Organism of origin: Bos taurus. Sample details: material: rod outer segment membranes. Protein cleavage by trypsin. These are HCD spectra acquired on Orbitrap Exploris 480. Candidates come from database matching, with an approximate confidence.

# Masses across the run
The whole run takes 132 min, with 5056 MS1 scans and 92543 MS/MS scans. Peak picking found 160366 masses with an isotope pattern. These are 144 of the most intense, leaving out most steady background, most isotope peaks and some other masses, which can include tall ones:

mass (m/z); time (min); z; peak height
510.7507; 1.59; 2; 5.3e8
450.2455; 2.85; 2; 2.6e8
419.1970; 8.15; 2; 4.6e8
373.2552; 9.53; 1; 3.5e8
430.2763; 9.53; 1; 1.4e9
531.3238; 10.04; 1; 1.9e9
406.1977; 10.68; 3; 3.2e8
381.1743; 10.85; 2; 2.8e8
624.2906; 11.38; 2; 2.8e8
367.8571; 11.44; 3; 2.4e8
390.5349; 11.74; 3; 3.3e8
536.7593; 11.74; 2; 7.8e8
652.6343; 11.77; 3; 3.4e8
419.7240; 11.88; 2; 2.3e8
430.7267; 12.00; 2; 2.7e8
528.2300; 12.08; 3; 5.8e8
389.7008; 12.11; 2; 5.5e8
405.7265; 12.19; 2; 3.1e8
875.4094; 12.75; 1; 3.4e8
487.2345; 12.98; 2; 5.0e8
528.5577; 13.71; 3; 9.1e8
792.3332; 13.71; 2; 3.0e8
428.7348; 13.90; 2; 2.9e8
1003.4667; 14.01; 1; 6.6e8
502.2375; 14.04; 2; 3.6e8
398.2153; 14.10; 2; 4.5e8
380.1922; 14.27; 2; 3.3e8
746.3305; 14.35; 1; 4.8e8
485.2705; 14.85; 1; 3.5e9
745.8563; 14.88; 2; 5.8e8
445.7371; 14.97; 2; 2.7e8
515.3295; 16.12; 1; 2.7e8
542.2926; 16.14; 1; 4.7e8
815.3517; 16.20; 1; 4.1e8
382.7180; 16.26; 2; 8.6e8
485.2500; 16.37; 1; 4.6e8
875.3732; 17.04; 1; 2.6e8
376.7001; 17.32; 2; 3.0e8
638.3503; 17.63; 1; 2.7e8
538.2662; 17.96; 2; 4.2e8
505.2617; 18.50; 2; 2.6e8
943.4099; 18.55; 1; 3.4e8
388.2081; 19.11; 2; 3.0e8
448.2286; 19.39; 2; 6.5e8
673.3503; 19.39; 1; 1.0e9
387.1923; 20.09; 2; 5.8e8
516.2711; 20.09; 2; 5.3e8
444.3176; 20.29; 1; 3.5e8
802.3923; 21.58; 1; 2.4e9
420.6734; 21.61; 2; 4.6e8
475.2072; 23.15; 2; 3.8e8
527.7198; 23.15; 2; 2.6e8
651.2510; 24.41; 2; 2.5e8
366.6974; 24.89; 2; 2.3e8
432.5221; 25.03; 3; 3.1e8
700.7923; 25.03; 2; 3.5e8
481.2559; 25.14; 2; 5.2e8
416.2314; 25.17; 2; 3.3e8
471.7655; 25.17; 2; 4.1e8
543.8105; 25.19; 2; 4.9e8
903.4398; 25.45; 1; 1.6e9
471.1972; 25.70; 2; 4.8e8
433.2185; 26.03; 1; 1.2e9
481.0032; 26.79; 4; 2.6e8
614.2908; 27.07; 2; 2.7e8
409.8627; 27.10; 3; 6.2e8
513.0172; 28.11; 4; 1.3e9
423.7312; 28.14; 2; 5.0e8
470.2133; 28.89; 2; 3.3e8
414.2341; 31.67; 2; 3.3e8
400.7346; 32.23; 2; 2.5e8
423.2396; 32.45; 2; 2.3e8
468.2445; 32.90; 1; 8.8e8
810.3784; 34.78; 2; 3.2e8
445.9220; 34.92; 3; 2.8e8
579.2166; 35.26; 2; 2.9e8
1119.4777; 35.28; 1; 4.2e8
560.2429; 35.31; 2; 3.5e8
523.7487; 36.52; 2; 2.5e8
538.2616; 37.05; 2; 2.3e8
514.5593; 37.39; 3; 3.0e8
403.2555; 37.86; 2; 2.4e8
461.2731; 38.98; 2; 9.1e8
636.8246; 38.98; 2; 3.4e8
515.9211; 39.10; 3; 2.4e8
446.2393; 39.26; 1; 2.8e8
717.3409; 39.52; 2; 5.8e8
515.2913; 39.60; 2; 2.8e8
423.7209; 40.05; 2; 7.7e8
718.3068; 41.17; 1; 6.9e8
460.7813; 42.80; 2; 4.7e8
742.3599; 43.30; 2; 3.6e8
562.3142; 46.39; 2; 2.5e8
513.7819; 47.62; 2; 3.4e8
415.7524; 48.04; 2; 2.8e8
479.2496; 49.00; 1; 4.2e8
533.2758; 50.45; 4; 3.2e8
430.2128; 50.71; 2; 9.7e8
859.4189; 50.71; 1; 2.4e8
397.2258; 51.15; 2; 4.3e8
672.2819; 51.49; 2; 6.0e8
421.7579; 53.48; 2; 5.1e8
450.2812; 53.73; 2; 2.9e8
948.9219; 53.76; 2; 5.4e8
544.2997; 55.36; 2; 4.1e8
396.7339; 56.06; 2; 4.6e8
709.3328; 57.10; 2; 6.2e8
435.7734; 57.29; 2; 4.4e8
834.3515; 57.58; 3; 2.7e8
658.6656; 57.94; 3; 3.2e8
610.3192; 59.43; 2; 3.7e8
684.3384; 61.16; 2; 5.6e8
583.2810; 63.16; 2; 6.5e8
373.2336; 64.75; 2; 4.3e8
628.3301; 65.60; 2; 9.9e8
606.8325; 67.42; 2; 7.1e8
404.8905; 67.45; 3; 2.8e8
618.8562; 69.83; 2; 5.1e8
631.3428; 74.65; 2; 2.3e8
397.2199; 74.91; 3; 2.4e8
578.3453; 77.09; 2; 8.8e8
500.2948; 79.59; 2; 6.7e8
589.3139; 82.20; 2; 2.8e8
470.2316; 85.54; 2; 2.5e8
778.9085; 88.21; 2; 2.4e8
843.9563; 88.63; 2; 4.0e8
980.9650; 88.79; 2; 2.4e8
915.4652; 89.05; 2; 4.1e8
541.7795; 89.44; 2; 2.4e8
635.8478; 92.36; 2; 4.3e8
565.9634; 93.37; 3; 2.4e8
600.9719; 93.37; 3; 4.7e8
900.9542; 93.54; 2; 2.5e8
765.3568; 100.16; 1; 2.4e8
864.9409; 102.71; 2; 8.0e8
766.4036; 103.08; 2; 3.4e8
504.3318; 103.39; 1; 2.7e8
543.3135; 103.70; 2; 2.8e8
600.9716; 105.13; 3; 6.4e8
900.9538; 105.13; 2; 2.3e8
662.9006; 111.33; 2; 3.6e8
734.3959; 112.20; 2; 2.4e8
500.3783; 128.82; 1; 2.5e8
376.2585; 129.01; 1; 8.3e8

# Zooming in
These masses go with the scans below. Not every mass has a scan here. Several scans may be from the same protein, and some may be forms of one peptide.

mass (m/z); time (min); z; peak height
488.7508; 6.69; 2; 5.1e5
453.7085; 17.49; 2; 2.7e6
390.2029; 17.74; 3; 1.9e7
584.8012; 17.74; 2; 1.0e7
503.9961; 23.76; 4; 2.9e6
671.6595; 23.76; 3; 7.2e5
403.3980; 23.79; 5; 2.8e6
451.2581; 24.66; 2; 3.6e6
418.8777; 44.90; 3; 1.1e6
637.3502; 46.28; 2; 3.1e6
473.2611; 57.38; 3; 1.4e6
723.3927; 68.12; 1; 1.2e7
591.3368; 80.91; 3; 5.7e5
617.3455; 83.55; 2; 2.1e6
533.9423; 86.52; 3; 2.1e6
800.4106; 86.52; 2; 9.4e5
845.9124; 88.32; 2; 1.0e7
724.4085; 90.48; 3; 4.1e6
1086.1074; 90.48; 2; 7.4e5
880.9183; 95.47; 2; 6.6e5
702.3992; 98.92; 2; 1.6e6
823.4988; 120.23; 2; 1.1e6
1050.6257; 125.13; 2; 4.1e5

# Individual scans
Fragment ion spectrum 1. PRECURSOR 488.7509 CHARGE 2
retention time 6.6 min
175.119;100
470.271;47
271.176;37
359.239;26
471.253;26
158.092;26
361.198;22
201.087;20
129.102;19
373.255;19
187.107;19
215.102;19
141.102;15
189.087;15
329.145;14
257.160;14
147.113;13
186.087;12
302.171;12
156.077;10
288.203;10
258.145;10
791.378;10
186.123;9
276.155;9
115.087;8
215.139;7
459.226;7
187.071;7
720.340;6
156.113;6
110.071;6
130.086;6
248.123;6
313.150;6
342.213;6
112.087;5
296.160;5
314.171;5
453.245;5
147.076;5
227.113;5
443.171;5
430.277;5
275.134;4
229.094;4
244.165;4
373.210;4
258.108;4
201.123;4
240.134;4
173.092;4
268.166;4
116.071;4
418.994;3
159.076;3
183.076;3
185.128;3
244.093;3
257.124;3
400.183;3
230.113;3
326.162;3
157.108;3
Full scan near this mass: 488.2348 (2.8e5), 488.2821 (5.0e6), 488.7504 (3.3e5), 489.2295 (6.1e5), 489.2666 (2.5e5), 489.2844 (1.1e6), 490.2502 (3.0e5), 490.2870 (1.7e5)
Assignments: -
Shortlist: unknown

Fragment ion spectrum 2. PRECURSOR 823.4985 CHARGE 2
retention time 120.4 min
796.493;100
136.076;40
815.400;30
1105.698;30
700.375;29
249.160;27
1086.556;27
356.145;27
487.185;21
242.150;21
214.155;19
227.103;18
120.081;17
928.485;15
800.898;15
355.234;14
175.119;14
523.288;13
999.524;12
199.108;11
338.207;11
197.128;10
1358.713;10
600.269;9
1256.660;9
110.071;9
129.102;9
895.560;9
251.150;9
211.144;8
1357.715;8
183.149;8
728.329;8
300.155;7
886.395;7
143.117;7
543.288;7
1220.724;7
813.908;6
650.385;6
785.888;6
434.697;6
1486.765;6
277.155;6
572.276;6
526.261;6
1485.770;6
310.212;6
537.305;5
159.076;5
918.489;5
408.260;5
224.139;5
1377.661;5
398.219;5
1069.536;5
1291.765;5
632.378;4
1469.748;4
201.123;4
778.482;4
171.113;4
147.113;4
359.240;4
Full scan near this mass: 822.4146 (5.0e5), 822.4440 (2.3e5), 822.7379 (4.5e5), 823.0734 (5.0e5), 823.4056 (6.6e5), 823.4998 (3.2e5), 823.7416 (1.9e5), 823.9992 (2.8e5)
Assignments:
ion	m/z
y1 +K	147.11
y7	796.49
y8 +V	895.56
y10 +PL	1105.70
y11 +D	1220.72
y12 +A	1291.77
b2 +QL	242.15
b3 +L	355.23
y1-H2O	129.10
y7-H2O	778.48
b2-H2O	224.14
b3-NH3	338.21
b4-H2O	408.26
b5-H2O	523.29
a2	214.16
internal-LAD	300.16
internal-PLV	310.21
internal-PPQLT	537.31
internal-PLVPPQ	632.38
internal-PPQLTI	650.39
Shortlist: {"QLLADPLVPPQLTIK": "99%"}

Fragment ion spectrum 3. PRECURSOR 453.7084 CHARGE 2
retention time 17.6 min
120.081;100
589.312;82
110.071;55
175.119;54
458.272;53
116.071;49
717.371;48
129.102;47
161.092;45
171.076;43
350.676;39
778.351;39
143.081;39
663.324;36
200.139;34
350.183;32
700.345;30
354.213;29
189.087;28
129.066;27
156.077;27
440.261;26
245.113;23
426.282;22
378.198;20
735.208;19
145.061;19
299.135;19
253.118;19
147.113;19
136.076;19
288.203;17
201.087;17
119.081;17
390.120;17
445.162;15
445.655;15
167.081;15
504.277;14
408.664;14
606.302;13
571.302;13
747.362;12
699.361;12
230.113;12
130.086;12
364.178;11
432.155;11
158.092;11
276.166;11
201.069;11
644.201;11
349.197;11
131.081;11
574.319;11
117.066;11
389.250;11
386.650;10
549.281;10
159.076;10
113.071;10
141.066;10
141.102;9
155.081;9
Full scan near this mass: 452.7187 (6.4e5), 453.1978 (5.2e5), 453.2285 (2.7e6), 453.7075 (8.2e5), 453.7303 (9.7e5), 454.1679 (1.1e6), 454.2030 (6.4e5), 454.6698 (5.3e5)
Assignments:
ion	m/z
y1 +R	175.12
y2 +T	276.17
y3 +I	389.25
y4 +C(cam)	549.28
y5 +G	606.30
y6 +G	663.32
y7 +D	778.35
b2 +GA	129.07
y1-NH3	158.09
Shortlist: {"GADGGC(cam)ITR": "90%"}

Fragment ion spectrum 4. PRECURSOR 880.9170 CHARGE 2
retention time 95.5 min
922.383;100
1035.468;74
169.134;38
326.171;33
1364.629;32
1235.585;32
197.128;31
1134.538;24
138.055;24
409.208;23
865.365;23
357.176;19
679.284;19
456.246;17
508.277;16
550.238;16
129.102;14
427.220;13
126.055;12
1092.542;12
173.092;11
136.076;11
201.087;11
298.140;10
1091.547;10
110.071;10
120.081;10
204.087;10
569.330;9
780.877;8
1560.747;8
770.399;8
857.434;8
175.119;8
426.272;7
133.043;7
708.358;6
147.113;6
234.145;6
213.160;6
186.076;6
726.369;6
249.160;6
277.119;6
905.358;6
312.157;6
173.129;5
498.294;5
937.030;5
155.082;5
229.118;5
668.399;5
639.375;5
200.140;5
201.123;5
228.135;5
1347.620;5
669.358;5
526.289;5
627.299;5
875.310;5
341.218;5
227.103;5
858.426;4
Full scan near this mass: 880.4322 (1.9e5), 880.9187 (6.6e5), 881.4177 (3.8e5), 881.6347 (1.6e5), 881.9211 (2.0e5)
Assignments:
ion	m/z
y1 +R	175.12
y4 +TC(cam)N	550.24
y5 +E	679.28
y6 +W	865.37
y7 +G	922.38
y8 +L	1035.47
y9 +V	1134.54
y10 +T	1235.59
y11 +E	1364.63
y13 +PV	1560.75
y13 2+	780.88
b2 +AE	201.09
b3 +P	298.14
b6 +VET	627.30
b7 +V	726.37
y7-NH3	905.36
b7-H2O	708.36
a2	173.09
internal-PV-CO	169.13
internal-TV-CO	173.13
internal-PV	197.13
internal-TV	201.12
internal-VL	213.16
internal-EP	227.10
internal-VE	229.12
internal-EPV	326.17
internal-PVET	427.22
internal-PVETV	526.29
internal-PVETVL	639.38
immonium C(cam)	133.04
Shortlist: {"AEPVETVLGWETC(cam)NR": "99%"}

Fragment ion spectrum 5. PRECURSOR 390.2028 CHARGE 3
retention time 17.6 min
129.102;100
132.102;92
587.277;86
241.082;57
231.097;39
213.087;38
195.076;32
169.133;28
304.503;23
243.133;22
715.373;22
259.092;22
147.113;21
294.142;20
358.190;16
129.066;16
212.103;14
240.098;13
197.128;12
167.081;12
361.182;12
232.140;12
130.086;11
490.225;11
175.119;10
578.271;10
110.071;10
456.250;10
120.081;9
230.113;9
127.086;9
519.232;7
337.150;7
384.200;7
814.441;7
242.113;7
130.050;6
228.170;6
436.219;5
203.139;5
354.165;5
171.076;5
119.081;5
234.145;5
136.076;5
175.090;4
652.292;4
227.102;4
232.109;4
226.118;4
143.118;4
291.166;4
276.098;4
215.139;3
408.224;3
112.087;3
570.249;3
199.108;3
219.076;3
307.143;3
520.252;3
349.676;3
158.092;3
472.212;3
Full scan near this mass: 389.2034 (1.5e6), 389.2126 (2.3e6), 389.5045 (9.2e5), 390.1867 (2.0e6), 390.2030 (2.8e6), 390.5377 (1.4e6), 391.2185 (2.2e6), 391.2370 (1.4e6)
Assignments:
ion	m/z
y1 +R	175.12
y2 +G	232.14
y3 +E	361.18
y4 +E	490.23
y5 +P	587.28
y5 2+	294.14
y6 +K	715.37
y6 2+	358.19
y7 +V	814.44
y8 2+ +P	456.25
y8 3+	304.50
y1-NH3	158.09
y4-H2O	472.21
y5-NH3	570.25
y6-NH3 2+	349.68
b2-H2O	240.10
b2-NH3	241.08
b3-H2O	337.15
b4-H2O	436.22
a2	230.11
precursor-H2O 3+	384.20
immonium R-NH3	112.09
Shortlist: {"QEPVKPEEGR": "99%"}

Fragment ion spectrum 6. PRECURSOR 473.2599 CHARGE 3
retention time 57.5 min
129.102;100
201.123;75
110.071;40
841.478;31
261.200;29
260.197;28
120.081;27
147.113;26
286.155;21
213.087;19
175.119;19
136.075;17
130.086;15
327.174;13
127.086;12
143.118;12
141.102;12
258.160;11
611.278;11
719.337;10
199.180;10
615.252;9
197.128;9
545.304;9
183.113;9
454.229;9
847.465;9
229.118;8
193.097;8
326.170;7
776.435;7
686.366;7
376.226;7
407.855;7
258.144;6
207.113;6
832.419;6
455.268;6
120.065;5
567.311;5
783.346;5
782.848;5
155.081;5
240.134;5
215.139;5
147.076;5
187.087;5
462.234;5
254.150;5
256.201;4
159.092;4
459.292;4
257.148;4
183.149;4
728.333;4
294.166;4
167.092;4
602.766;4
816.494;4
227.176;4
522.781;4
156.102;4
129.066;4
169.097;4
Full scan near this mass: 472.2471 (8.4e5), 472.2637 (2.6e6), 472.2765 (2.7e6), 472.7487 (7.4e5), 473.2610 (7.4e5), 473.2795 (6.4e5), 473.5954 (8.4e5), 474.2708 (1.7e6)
Assignments:
ion	m/z
y1 +K	147.11
y4 +AIQ	459.29
y8	841.48
b2 +DL	229.12
y1-H2O	129.10
y1-NH3	130.09
y5-NH3 2+	286.16
a2	201.12
a3	258.14
internal-PGV	254.15
internal-PGVEA	454.23
internal-PGVEAI	567.31
immonium Y	136.08
Shortlist: {"DLGYKPGVEAIQK": "70%", "something unlisted": "30%"}

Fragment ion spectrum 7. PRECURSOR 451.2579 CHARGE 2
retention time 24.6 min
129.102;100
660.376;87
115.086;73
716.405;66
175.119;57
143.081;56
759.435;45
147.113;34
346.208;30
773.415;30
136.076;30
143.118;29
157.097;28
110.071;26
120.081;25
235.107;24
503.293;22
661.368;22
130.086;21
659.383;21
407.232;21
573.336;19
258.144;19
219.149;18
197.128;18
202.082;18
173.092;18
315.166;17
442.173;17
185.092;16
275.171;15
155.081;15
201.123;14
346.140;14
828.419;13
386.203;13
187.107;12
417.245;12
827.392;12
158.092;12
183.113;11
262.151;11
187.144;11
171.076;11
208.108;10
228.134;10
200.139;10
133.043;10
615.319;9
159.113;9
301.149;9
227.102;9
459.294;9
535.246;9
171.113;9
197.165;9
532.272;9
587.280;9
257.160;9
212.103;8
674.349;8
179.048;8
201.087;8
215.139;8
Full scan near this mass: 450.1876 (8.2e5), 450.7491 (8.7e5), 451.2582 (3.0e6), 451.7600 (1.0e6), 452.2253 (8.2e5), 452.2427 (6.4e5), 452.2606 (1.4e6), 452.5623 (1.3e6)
Assignments:
ion	m/z
y1 +K	147.11
y2 +Q	275.17
y3 +A	346.21
y4 +I	459.29
y5 +N	573.34
y7 +VS	759.44
b2 +AA	143.08
y1-H2O	129.10
y1-NH3	130.09
y2-H2O	257.16
y2-NH3	258.14
a2	115.09
internal-VSN	301.15
internal-SNI	315.17
internal-SNIA	386.20
Shortlist: {"AAVSNIAQK": "99%"}

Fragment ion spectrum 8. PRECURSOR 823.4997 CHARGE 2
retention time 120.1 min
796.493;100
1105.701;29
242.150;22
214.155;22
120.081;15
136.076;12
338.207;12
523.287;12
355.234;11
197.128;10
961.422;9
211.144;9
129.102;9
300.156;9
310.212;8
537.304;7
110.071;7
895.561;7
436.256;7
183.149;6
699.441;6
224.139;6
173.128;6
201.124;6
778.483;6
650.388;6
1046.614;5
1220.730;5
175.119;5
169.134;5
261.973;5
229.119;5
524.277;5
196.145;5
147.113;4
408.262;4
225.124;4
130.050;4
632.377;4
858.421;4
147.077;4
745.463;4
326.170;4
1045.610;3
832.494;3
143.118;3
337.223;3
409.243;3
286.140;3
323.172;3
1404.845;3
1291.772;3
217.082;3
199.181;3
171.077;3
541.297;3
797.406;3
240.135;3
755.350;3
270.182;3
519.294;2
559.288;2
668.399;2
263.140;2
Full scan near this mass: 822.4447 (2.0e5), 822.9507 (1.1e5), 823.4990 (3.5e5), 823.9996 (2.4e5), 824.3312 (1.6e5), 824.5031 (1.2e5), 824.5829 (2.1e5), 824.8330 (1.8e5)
Same precursor as scan 2 and at about the same time. The peaks in common include that scan's b2, b3, y1, y7, y8, y10, y11 and y12.
Assignments:
ion	m/z
y1 +K	147.11
y6	699.44
y7 +P	796.49
y8 +V	895.56
y10 +PL	1105.70
y11 +D	1220.73
y12 +A	1291.77
y13 +L	1404.85
b2 +QL	242.15
b3 +L	355.23
b5 +AD	541.30
y1-H2O	129.10
y7-H2O	778.48
b2-H2O	224.14
b2-NH3	225.12
b3-H2O	337.22
b3-NH3	338.21
b4-H2O	408.26
b4-NH3	409.24
b5-H2O	523.29
b5-NH3	524.28
b8-H2O	832.49
a2	214.16
internal-VP-CO	169.13
internal-PL-CO	183.15
internal-VP	197.13
internal-PL	211.14
internal-LAD	300.16
internal-PLV	310.21
internal-PPQ	323.17
internal-DPL	326.17
internal-PPQL	436.26
internal-PPQLT	537.30
internal-PLVPPQ	632.38
internal-PPQLTI	650.39
Shortlist: {"QLLADPLVPPQLTIK": "99%"}

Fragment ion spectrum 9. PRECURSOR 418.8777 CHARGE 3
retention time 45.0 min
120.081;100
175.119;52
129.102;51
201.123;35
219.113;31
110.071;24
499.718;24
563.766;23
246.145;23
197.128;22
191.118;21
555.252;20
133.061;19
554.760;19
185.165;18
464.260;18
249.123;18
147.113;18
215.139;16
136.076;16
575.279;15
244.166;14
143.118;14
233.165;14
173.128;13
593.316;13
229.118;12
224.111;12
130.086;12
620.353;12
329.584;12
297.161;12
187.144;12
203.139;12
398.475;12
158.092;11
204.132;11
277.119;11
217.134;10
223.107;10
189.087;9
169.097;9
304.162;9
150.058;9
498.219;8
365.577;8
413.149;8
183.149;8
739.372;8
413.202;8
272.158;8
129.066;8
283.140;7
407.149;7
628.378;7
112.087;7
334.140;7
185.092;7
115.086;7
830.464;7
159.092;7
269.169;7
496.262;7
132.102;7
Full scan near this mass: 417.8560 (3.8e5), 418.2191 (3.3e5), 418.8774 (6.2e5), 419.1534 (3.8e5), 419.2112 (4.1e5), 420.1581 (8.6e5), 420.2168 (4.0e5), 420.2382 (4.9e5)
Assignments: -
Shortlist: no peptide assigned

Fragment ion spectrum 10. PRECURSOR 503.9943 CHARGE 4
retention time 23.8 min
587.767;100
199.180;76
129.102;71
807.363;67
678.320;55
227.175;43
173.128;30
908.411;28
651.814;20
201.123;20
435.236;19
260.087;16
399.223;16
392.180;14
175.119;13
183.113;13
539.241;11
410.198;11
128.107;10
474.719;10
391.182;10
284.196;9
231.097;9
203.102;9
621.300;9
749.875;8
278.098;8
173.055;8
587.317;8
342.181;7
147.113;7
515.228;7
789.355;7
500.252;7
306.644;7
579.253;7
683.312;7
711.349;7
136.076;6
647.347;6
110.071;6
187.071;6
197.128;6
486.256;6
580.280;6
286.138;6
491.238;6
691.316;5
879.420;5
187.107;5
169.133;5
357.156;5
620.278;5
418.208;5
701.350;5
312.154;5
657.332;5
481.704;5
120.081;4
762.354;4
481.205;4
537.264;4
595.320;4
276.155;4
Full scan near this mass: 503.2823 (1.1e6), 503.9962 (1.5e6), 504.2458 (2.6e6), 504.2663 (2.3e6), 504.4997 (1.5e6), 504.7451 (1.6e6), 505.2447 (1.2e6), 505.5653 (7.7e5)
Assignments:
ion	m/z
y1 +R	175.12
y4 +MAN	491.24
y7 2+ +GRD	410.20
y8 2+ +E	474.72
y9 2+ +E	539.24
y10 2+ +P	587.77
y10 3+	392.18
y11 2+ +K	651.81
y12 2+ +V	701.35
y13 2+ +P	749.88
y13 3+	500.25
y14 3+ +E(-h2o)	537.26
b4	515.23
b5 2+ +P	306.64
b6 +V	711.35
y10-NH3 2+	579.25
b6-CH4SO	647.35
Shortlist: {"M(ox)KQE(-h2o)PVKPEEGRDMANR": "85%", "something unlisted": "15%"}

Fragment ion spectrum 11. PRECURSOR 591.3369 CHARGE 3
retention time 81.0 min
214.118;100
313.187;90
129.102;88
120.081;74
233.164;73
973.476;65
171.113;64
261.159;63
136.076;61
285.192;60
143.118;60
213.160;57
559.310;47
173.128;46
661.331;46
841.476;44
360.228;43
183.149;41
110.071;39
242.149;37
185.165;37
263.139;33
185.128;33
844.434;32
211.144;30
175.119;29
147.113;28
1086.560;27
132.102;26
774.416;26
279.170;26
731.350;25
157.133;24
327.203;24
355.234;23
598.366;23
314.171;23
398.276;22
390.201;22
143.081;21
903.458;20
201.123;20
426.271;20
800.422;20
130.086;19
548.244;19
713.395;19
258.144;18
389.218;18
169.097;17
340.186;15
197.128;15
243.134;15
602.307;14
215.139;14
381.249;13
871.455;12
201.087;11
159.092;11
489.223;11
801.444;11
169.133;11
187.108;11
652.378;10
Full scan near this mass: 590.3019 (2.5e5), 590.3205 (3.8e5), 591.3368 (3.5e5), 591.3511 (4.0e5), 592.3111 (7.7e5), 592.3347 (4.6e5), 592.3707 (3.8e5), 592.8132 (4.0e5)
Assignments:
ion	m/z
y1 +K	147.11
y8	841.48
y15 2+	801.44
b2 +VA	171.11
b3 +A	242.15
b4 +L	355.23
y1-H2O	129.10
y1-NH3	130.09
y2-NH3	258.14
a2	143.12
immonium Y	136.08
Shortlist: {"VAALDLGYKPGVEAIQK": "85%", "something unlisted": "15%"}

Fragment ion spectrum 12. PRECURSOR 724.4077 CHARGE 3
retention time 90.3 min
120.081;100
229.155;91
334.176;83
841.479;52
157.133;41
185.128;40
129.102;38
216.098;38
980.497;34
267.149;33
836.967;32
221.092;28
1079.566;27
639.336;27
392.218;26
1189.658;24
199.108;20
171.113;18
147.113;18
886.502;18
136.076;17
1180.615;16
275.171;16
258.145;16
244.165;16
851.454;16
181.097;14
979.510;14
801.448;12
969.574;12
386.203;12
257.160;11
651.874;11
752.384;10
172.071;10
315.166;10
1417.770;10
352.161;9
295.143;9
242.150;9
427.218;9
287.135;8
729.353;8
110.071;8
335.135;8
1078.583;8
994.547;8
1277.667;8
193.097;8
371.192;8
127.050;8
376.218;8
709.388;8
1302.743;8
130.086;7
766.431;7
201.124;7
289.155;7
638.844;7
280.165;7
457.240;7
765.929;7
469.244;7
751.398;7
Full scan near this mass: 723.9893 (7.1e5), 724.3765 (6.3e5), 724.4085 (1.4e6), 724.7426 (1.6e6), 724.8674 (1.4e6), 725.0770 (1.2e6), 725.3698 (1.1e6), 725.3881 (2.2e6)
Against scan 11, this peptide measures about 399.21 Da heavier. Shared peaks include that scan's y1, y8 and y15 2+.
Assignments:
ion	m/z
y1 +K	147.11
y2 +Q	275.17
y8	841.48
y9 +K	969.57
y11 +GY	1189.66
y12 +L	1302.74
y12 2+	651.87
y13 +D	1417.77
y13 2+	709.39
y14 2+ +L	765.93
y15 2+ +A	801.45
y16 2+ +A	836.97
y17 2+ +V	886.50
b2 +IA	185.13
y1-H2O	129.10
y1-NH3	130.09
y2-H2O	257.16
y2-NH3	258.15
a2	157.13
a3	244.17
internal-VAA	242.15
internal-ASQ	287.14
internal-SQV	315.17
internal-LGY	334.18
internal-AALD	371.19
internal-ASQV	386.20
immonium Y	136.08
y14 2+ M+1	766.43
Shortlist: {"IASQVAALDLGYKPGVEAIQK": "99%"}

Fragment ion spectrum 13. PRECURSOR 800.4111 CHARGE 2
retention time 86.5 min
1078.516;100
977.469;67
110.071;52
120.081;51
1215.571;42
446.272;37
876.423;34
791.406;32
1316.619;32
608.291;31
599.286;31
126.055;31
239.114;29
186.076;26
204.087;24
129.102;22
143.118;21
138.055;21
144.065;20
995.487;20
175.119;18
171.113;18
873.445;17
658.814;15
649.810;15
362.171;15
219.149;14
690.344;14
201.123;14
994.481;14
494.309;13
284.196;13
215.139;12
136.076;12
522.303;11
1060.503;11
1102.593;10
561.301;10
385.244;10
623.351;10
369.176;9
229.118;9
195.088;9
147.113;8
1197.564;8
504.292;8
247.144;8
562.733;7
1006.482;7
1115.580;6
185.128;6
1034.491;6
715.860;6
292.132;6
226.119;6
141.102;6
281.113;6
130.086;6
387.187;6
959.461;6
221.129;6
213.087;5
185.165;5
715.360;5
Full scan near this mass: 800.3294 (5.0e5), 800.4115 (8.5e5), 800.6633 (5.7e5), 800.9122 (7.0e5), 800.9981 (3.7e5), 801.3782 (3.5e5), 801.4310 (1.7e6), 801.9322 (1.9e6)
Assignments:
ion	m/z
y1 +R	175.12
y4 +ALS	446.27
y5 +D	561.30
y6 +E	690.34
y7 +W	876.42
y8 +T	977.47
y9 +T	1078.52
y10 +H	1215.57
y10 2+	608.29
y11 +T	1316.62
y11 2+	658.81
y12 2+ +L	715.36
b2 +GL	171.11
b3 +L	284.20
b4 +T	385.24
b5 +H	522.30
b6 +T	623.35
y8-H2O	959.46
y9-H2O	1060.50
y10-H2O	1197.56
y10-H2O 2+	599.29
y11-H2O 2+	649.81
b5-H2O	504.29
a2	143.12
a5	494.31
precursor-H2O 2+	791.41
internal-AL	185.13
internal-LS	201.12
internal-LT	215.14
internal-TH	239.11
internal-DALS	387.19
immonium H	110.07
y12 2+ M+1	715.86
Shortlist: {"GLLTHTTWEDALSR": "99%"}

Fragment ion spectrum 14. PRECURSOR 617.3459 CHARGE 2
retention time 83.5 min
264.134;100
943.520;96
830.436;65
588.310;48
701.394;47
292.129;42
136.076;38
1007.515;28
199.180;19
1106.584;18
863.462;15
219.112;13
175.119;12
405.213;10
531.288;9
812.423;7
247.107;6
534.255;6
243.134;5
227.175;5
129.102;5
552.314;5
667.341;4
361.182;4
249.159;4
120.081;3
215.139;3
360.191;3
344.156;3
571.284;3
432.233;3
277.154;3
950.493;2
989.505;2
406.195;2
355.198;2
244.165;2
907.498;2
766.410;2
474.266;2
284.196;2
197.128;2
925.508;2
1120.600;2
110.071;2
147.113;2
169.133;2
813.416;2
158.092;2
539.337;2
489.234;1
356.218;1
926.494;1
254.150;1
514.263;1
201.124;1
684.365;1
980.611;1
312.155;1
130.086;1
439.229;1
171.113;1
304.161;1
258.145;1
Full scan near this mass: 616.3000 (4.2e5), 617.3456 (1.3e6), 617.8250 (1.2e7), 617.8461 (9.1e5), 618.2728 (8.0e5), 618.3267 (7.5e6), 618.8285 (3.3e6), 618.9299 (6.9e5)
Assignments:
ion	m/z
y1 +R	175.12
y3 +TY	439.23
y4 +L	552.31
y5 +D	667.34
y6 +V	766.41
y7 +P	863.46
y7 2+	432.23
y8 +S	950.49
y9 +G	1007.52
y10 +I	1120.60
b2 +LI	227.18
b3 +G	284.20
y1-NH3	158.09
y9-H2O	989.51
a2	199.18
internal-IGS	258.15
internal-PVD	312.16
internal-IGSP	355.20
immonium Y	136.08
Shortlist: {"LIGSPVDLTYR": "99%"}

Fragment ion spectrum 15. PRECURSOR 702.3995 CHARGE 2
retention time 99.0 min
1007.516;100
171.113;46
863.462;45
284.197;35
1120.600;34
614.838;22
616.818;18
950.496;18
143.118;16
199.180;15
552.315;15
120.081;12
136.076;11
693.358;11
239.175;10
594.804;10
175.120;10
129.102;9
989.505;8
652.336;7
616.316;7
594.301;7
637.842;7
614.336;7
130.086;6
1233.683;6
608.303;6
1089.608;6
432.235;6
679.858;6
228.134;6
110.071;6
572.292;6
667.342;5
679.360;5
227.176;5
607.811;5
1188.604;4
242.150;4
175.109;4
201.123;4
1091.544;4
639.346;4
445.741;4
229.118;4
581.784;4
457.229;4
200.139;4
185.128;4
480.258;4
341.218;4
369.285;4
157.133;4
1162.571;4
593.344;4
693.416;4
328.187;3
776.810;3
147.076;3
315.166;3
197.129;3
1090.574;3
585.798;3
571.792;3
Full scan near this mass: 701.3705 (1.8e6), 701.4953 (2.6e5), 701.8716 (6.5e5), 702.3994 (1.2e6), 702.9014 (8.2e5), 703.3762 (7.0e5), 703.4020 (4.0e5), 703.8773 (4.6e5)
Compared with scan 14, the neutral mass is about 170.11 Da heavier. Recurring here: scan 14's y1, y4, y5, y7, y7 2+, y8, y9 and y10.
Assignments:
ion	m/z
y1 +R	175.12
y4 +LTY	552.32
y5 +D	667.34
y7 +PV	863.46
y7 2+	432.24
y8 +S	950.50
y9 +G	1007.52
y10 +I	1120.60
y11 +L	1233.68
b2 +VA	171.11
b3 +L	284.20
y9-H2O	989.51
a2	143.12
internal-AL-CO	157.13
internal-AL	185.13
internal-PV	197.13
internal-LI-CO	199.18
internal-DL-CO	201.12
internal-LI	227.18
internal-DL	229.12
internal-VDL	328.19
immonium Y	136.08
Shortlist: {"VALIGSPVDLTYR": "99%"}

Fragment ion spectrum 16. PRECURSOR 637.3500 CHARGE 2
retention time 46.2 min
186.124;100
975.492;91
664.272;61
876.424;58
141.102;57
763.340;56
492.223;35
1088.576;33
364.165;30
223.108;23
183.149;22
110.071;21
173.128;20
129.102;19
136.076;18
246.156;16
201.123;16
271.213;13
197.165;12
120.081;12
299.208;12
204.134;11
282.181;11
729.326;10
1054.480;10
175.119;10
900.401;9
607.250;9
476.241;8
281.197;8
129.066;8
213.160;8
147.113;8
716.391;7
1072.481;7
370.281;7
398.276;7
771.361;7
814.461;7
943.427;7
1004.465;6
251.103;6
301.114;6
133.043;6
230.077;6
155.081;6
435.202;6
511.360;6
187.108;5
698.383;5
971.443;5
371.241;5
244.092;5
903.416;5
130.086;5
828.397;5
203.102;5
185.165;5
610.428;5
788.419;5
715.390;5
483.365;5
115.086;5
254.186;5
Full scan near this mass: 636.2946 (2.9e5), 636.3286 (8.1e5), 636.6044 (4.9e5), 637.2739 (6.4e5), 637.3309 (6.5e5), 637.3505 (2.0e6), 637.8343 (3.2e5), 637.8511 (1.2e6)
Assignments:
ion	m/z
y1 +K	147.11
y2 +G	204.13
y3 +C(cam)	364.17
y4 +A	435.20
y5 +G	492.22
y6 +D	607.25
y7 +G	664.27
y8 +V	763.34
y9 +I	876.42
y10 +V	975.49
y11 +L	1088.58
b1 +(cam)-K	186.12
b2 +L	299.21
b3 +V	398.28
b4 +I	511.36
b5 +V	610.43
y1-H2O	129.10
y1-NH3	130.09
y2-NH3	187.11
b2-H2O	281.20
b2-NH3	282.18
a2	271.21
a3	370.28
a4	483.37
internal-GA	129.07
internal-LV-CO	185.17
internal-LV	213.16
internal-GDG	230.08
internal-DGA	244.09
internal-GDGA	301.11
immonium C(cam)	133.04
Shortlist: {"(cam)-KLVIVGDGAC(cam)GK": "85%", "something unlisted": "15%"}

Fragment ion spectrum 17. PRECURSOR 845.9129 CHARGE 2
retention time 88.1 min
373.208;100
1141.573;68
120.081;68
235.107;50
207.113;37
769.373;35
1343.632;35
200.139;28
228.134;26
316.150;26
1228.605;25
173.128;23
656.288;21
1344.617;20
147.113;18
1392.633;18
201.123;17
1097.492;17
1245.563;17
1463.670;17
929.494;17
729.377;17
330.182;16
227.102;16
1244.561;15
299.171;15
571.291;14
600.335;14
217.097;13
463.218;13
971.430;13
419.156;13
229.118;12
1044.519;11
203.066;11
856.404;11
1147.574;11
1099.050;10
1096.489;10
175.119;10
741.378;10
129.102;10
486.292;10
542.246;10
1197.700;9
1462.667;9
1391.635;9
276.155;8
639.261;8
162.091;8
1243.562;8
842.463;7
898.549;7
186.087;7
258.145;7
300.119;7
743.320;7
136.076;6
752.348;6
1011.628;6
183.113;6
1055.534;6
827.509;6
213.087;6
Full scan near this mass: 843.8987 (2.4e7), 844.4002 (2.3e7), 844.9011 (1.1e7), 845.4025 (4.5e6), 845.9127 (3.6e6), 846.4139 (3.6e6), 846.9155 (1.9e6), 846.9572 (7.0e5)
Assignments:
ion	m/z
y1 +K	147.11
y2 +E	276.16
y3 +P	373.21
y4 +I	486.29
y5 +N	600.34
y6 +E	729.38
y7 +L	842.46
y8 +S	929.49
y9 +D	1044.52
y10 +P	1141.57
y10 2+	571.29
y11 +S	1228.61
y12 +D	1343.63
b2 +FS	235.11
b4 +ID	463.22
y1-H2O	129.10
y2-H2O	258.15
b2-H2O	217.10
b3-H2O	330.18
a2	207.11
internal-SI-CO	173.13
internal-SI-H2O	183.11
internal-NI-CO	200.14
internal-SI	201.12
internal-DS	203.07
internal-PD	213.09
internal-PE	227.10
internal-NI	228.13
internal-ID	229.12
internal-DSP	300.12
internal-SID	316.15
internal-PDSLE	542.25
internal-PDSLEN	656.29
immonium F	120.08
Shortlist: {"FSIDSPDSLENIPEK": "99%"}

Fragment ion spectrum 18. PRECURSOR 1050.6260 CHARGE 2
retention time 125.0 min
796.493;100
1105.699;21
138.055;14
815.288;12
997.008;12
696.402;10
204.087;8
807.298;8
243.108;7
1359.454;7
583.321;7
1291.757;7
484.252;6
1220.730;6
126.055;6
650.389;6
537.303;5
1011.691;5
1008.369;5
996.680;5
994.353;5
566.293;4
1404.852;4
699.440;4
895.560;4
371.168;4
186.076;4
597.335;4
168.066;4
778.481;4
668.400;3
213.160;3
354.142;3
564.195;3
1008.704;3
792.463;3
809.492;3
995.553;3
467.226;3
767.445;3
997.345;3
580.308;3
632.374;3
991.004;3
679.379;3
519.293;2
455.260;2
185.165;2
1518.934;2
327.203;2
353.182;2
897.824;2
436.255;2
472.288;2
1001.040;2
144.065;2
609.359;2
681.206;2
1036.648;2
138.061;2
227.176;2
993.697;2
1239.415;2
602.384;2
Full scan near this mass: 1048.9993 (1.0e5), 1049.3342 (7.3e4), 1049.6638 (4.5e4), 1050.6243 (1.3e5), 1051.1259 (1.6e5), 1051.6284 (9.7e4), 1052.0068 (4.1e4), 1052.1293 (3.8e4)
Compared with scan 8, this peptide measures about 454.25 Da heavier. Recurring here: that scan's y6, y7, y8, y10, y11, y12 and y13. Moved by the same mass: that scan's b2 to 696.40 (b6 here), b3 to 809.49 (b7 here), b5 to 995.55 (b9 here).
Assignments:
ion	m/z
y5	602.38
y6 +P	699.44
y7 +P	796.49
y8 +V	895.56
y10 +PL	1105.70
y11 +D	1220.73
y12 +A	1291.76
y13 +L	1404.85
b2 +LV	213.16
b3 +N	327.20
b4 +Q	455.26
b5 +Q	583.32
b6 +L	696.40
b7 +L	809.49
b9 +AD	995.55
y7-H2O	778.48
b5-NH3	566.29
b6-NH3	679.38
b7-NH3	792.46
a2	185.17
internal-LL	227.18
internal-NQ	243.11
internal-NQQ	371.17
internal-PPQL	436.26
internal-NQQL	484.25
internal-PPQLT	537.30
internal-PLVPPQ	632.37
internal-PPQLTI	650.39
Shortlist: {"LVNQQLLADPLVPPQLTIK": "99%"}

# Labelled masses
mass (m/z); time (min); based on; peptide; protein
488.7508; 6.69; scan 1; no label; -
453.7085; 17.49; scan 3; GADGGC(cam)ITR; NDUFS1
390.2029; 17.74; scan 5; QEPVKPEEGR; RHOA
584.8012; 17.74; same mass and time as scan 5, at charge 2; QEPVKPEEGR; RHOA
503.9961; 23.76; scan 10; M(ox)KQE(-h2o)PVKPEEGRDMANR; RHOA
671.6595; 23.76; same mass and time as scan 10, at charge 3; M(ox)KQE(-h2o)PVKPEEGRDMANR; RHOA
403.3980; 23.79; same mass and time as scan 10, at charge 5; M(ox)KQE(-h2o)PVKPEEGRDMANR; RHOA
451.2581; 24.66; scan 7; AAVSNIAQK; NDUFS1
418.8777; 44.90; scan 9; no label; -
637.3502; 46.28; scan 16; (cam)-KLVIVGDGAC(cam)GK; RHOA (or a close relative)
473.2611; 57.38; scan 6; DLGYKPGVEAIQK (uncertain); NDUFS1, if the peptide is right
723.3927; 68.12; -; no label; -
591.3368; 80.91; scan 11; VAALDLGYKPGVEAIQK; NDUFS1
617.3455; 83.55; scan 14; LIGSPVDLTYR; NDUFS1
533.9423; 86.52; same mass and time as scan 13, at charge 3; GLLTHTTWEDALSR; NDUFS1
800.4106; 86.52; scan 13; GLLTHTTWEDALSR; NDUFS1
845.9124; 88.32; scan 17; FSIDSPDSLENIPEK; RHOA (or a close relative)
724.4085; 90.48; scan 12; IASQVAALDLGYKPGVEAIQK; NDUFS1
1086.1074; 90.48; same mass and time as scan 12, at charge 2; IASQVAALDLGYKPGVEAIQK; NDUFS1
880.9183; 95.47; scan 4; AEPVETVLGWETC(cam)NR; PLSCR3
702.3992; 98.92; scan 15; VALIGSPVDLTYR; NDUFS1
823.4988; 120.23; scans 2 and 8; QLLADPLVPPQLTIK; NDUFS1
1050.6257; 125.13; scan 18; LVNQQLLADPLVPPQLTIK; NDUFS1

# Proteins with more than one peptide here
- Scans 2, 3, 7, 8, 11, 12, 13, 14, 15 and 18: 9 peptides of NADH-ubiquinone oxidoreductase 75 kDa subunit, mitochondrial (NDUFS1, P15690). These scans cover residues 312-325, 429-441, 491-499, 519-539, 549-557 and 674-692 of its 727 residues. Scan 6 may belong here too.
- Scans 5, 10, 16 and 17: 4 peptides of Transforming protein RhoA (RHOA, P61585). These scans cover residues 7-18, 84-98 and 134-150 of its 193 residues. 2 of the peptides could also come from a close relative.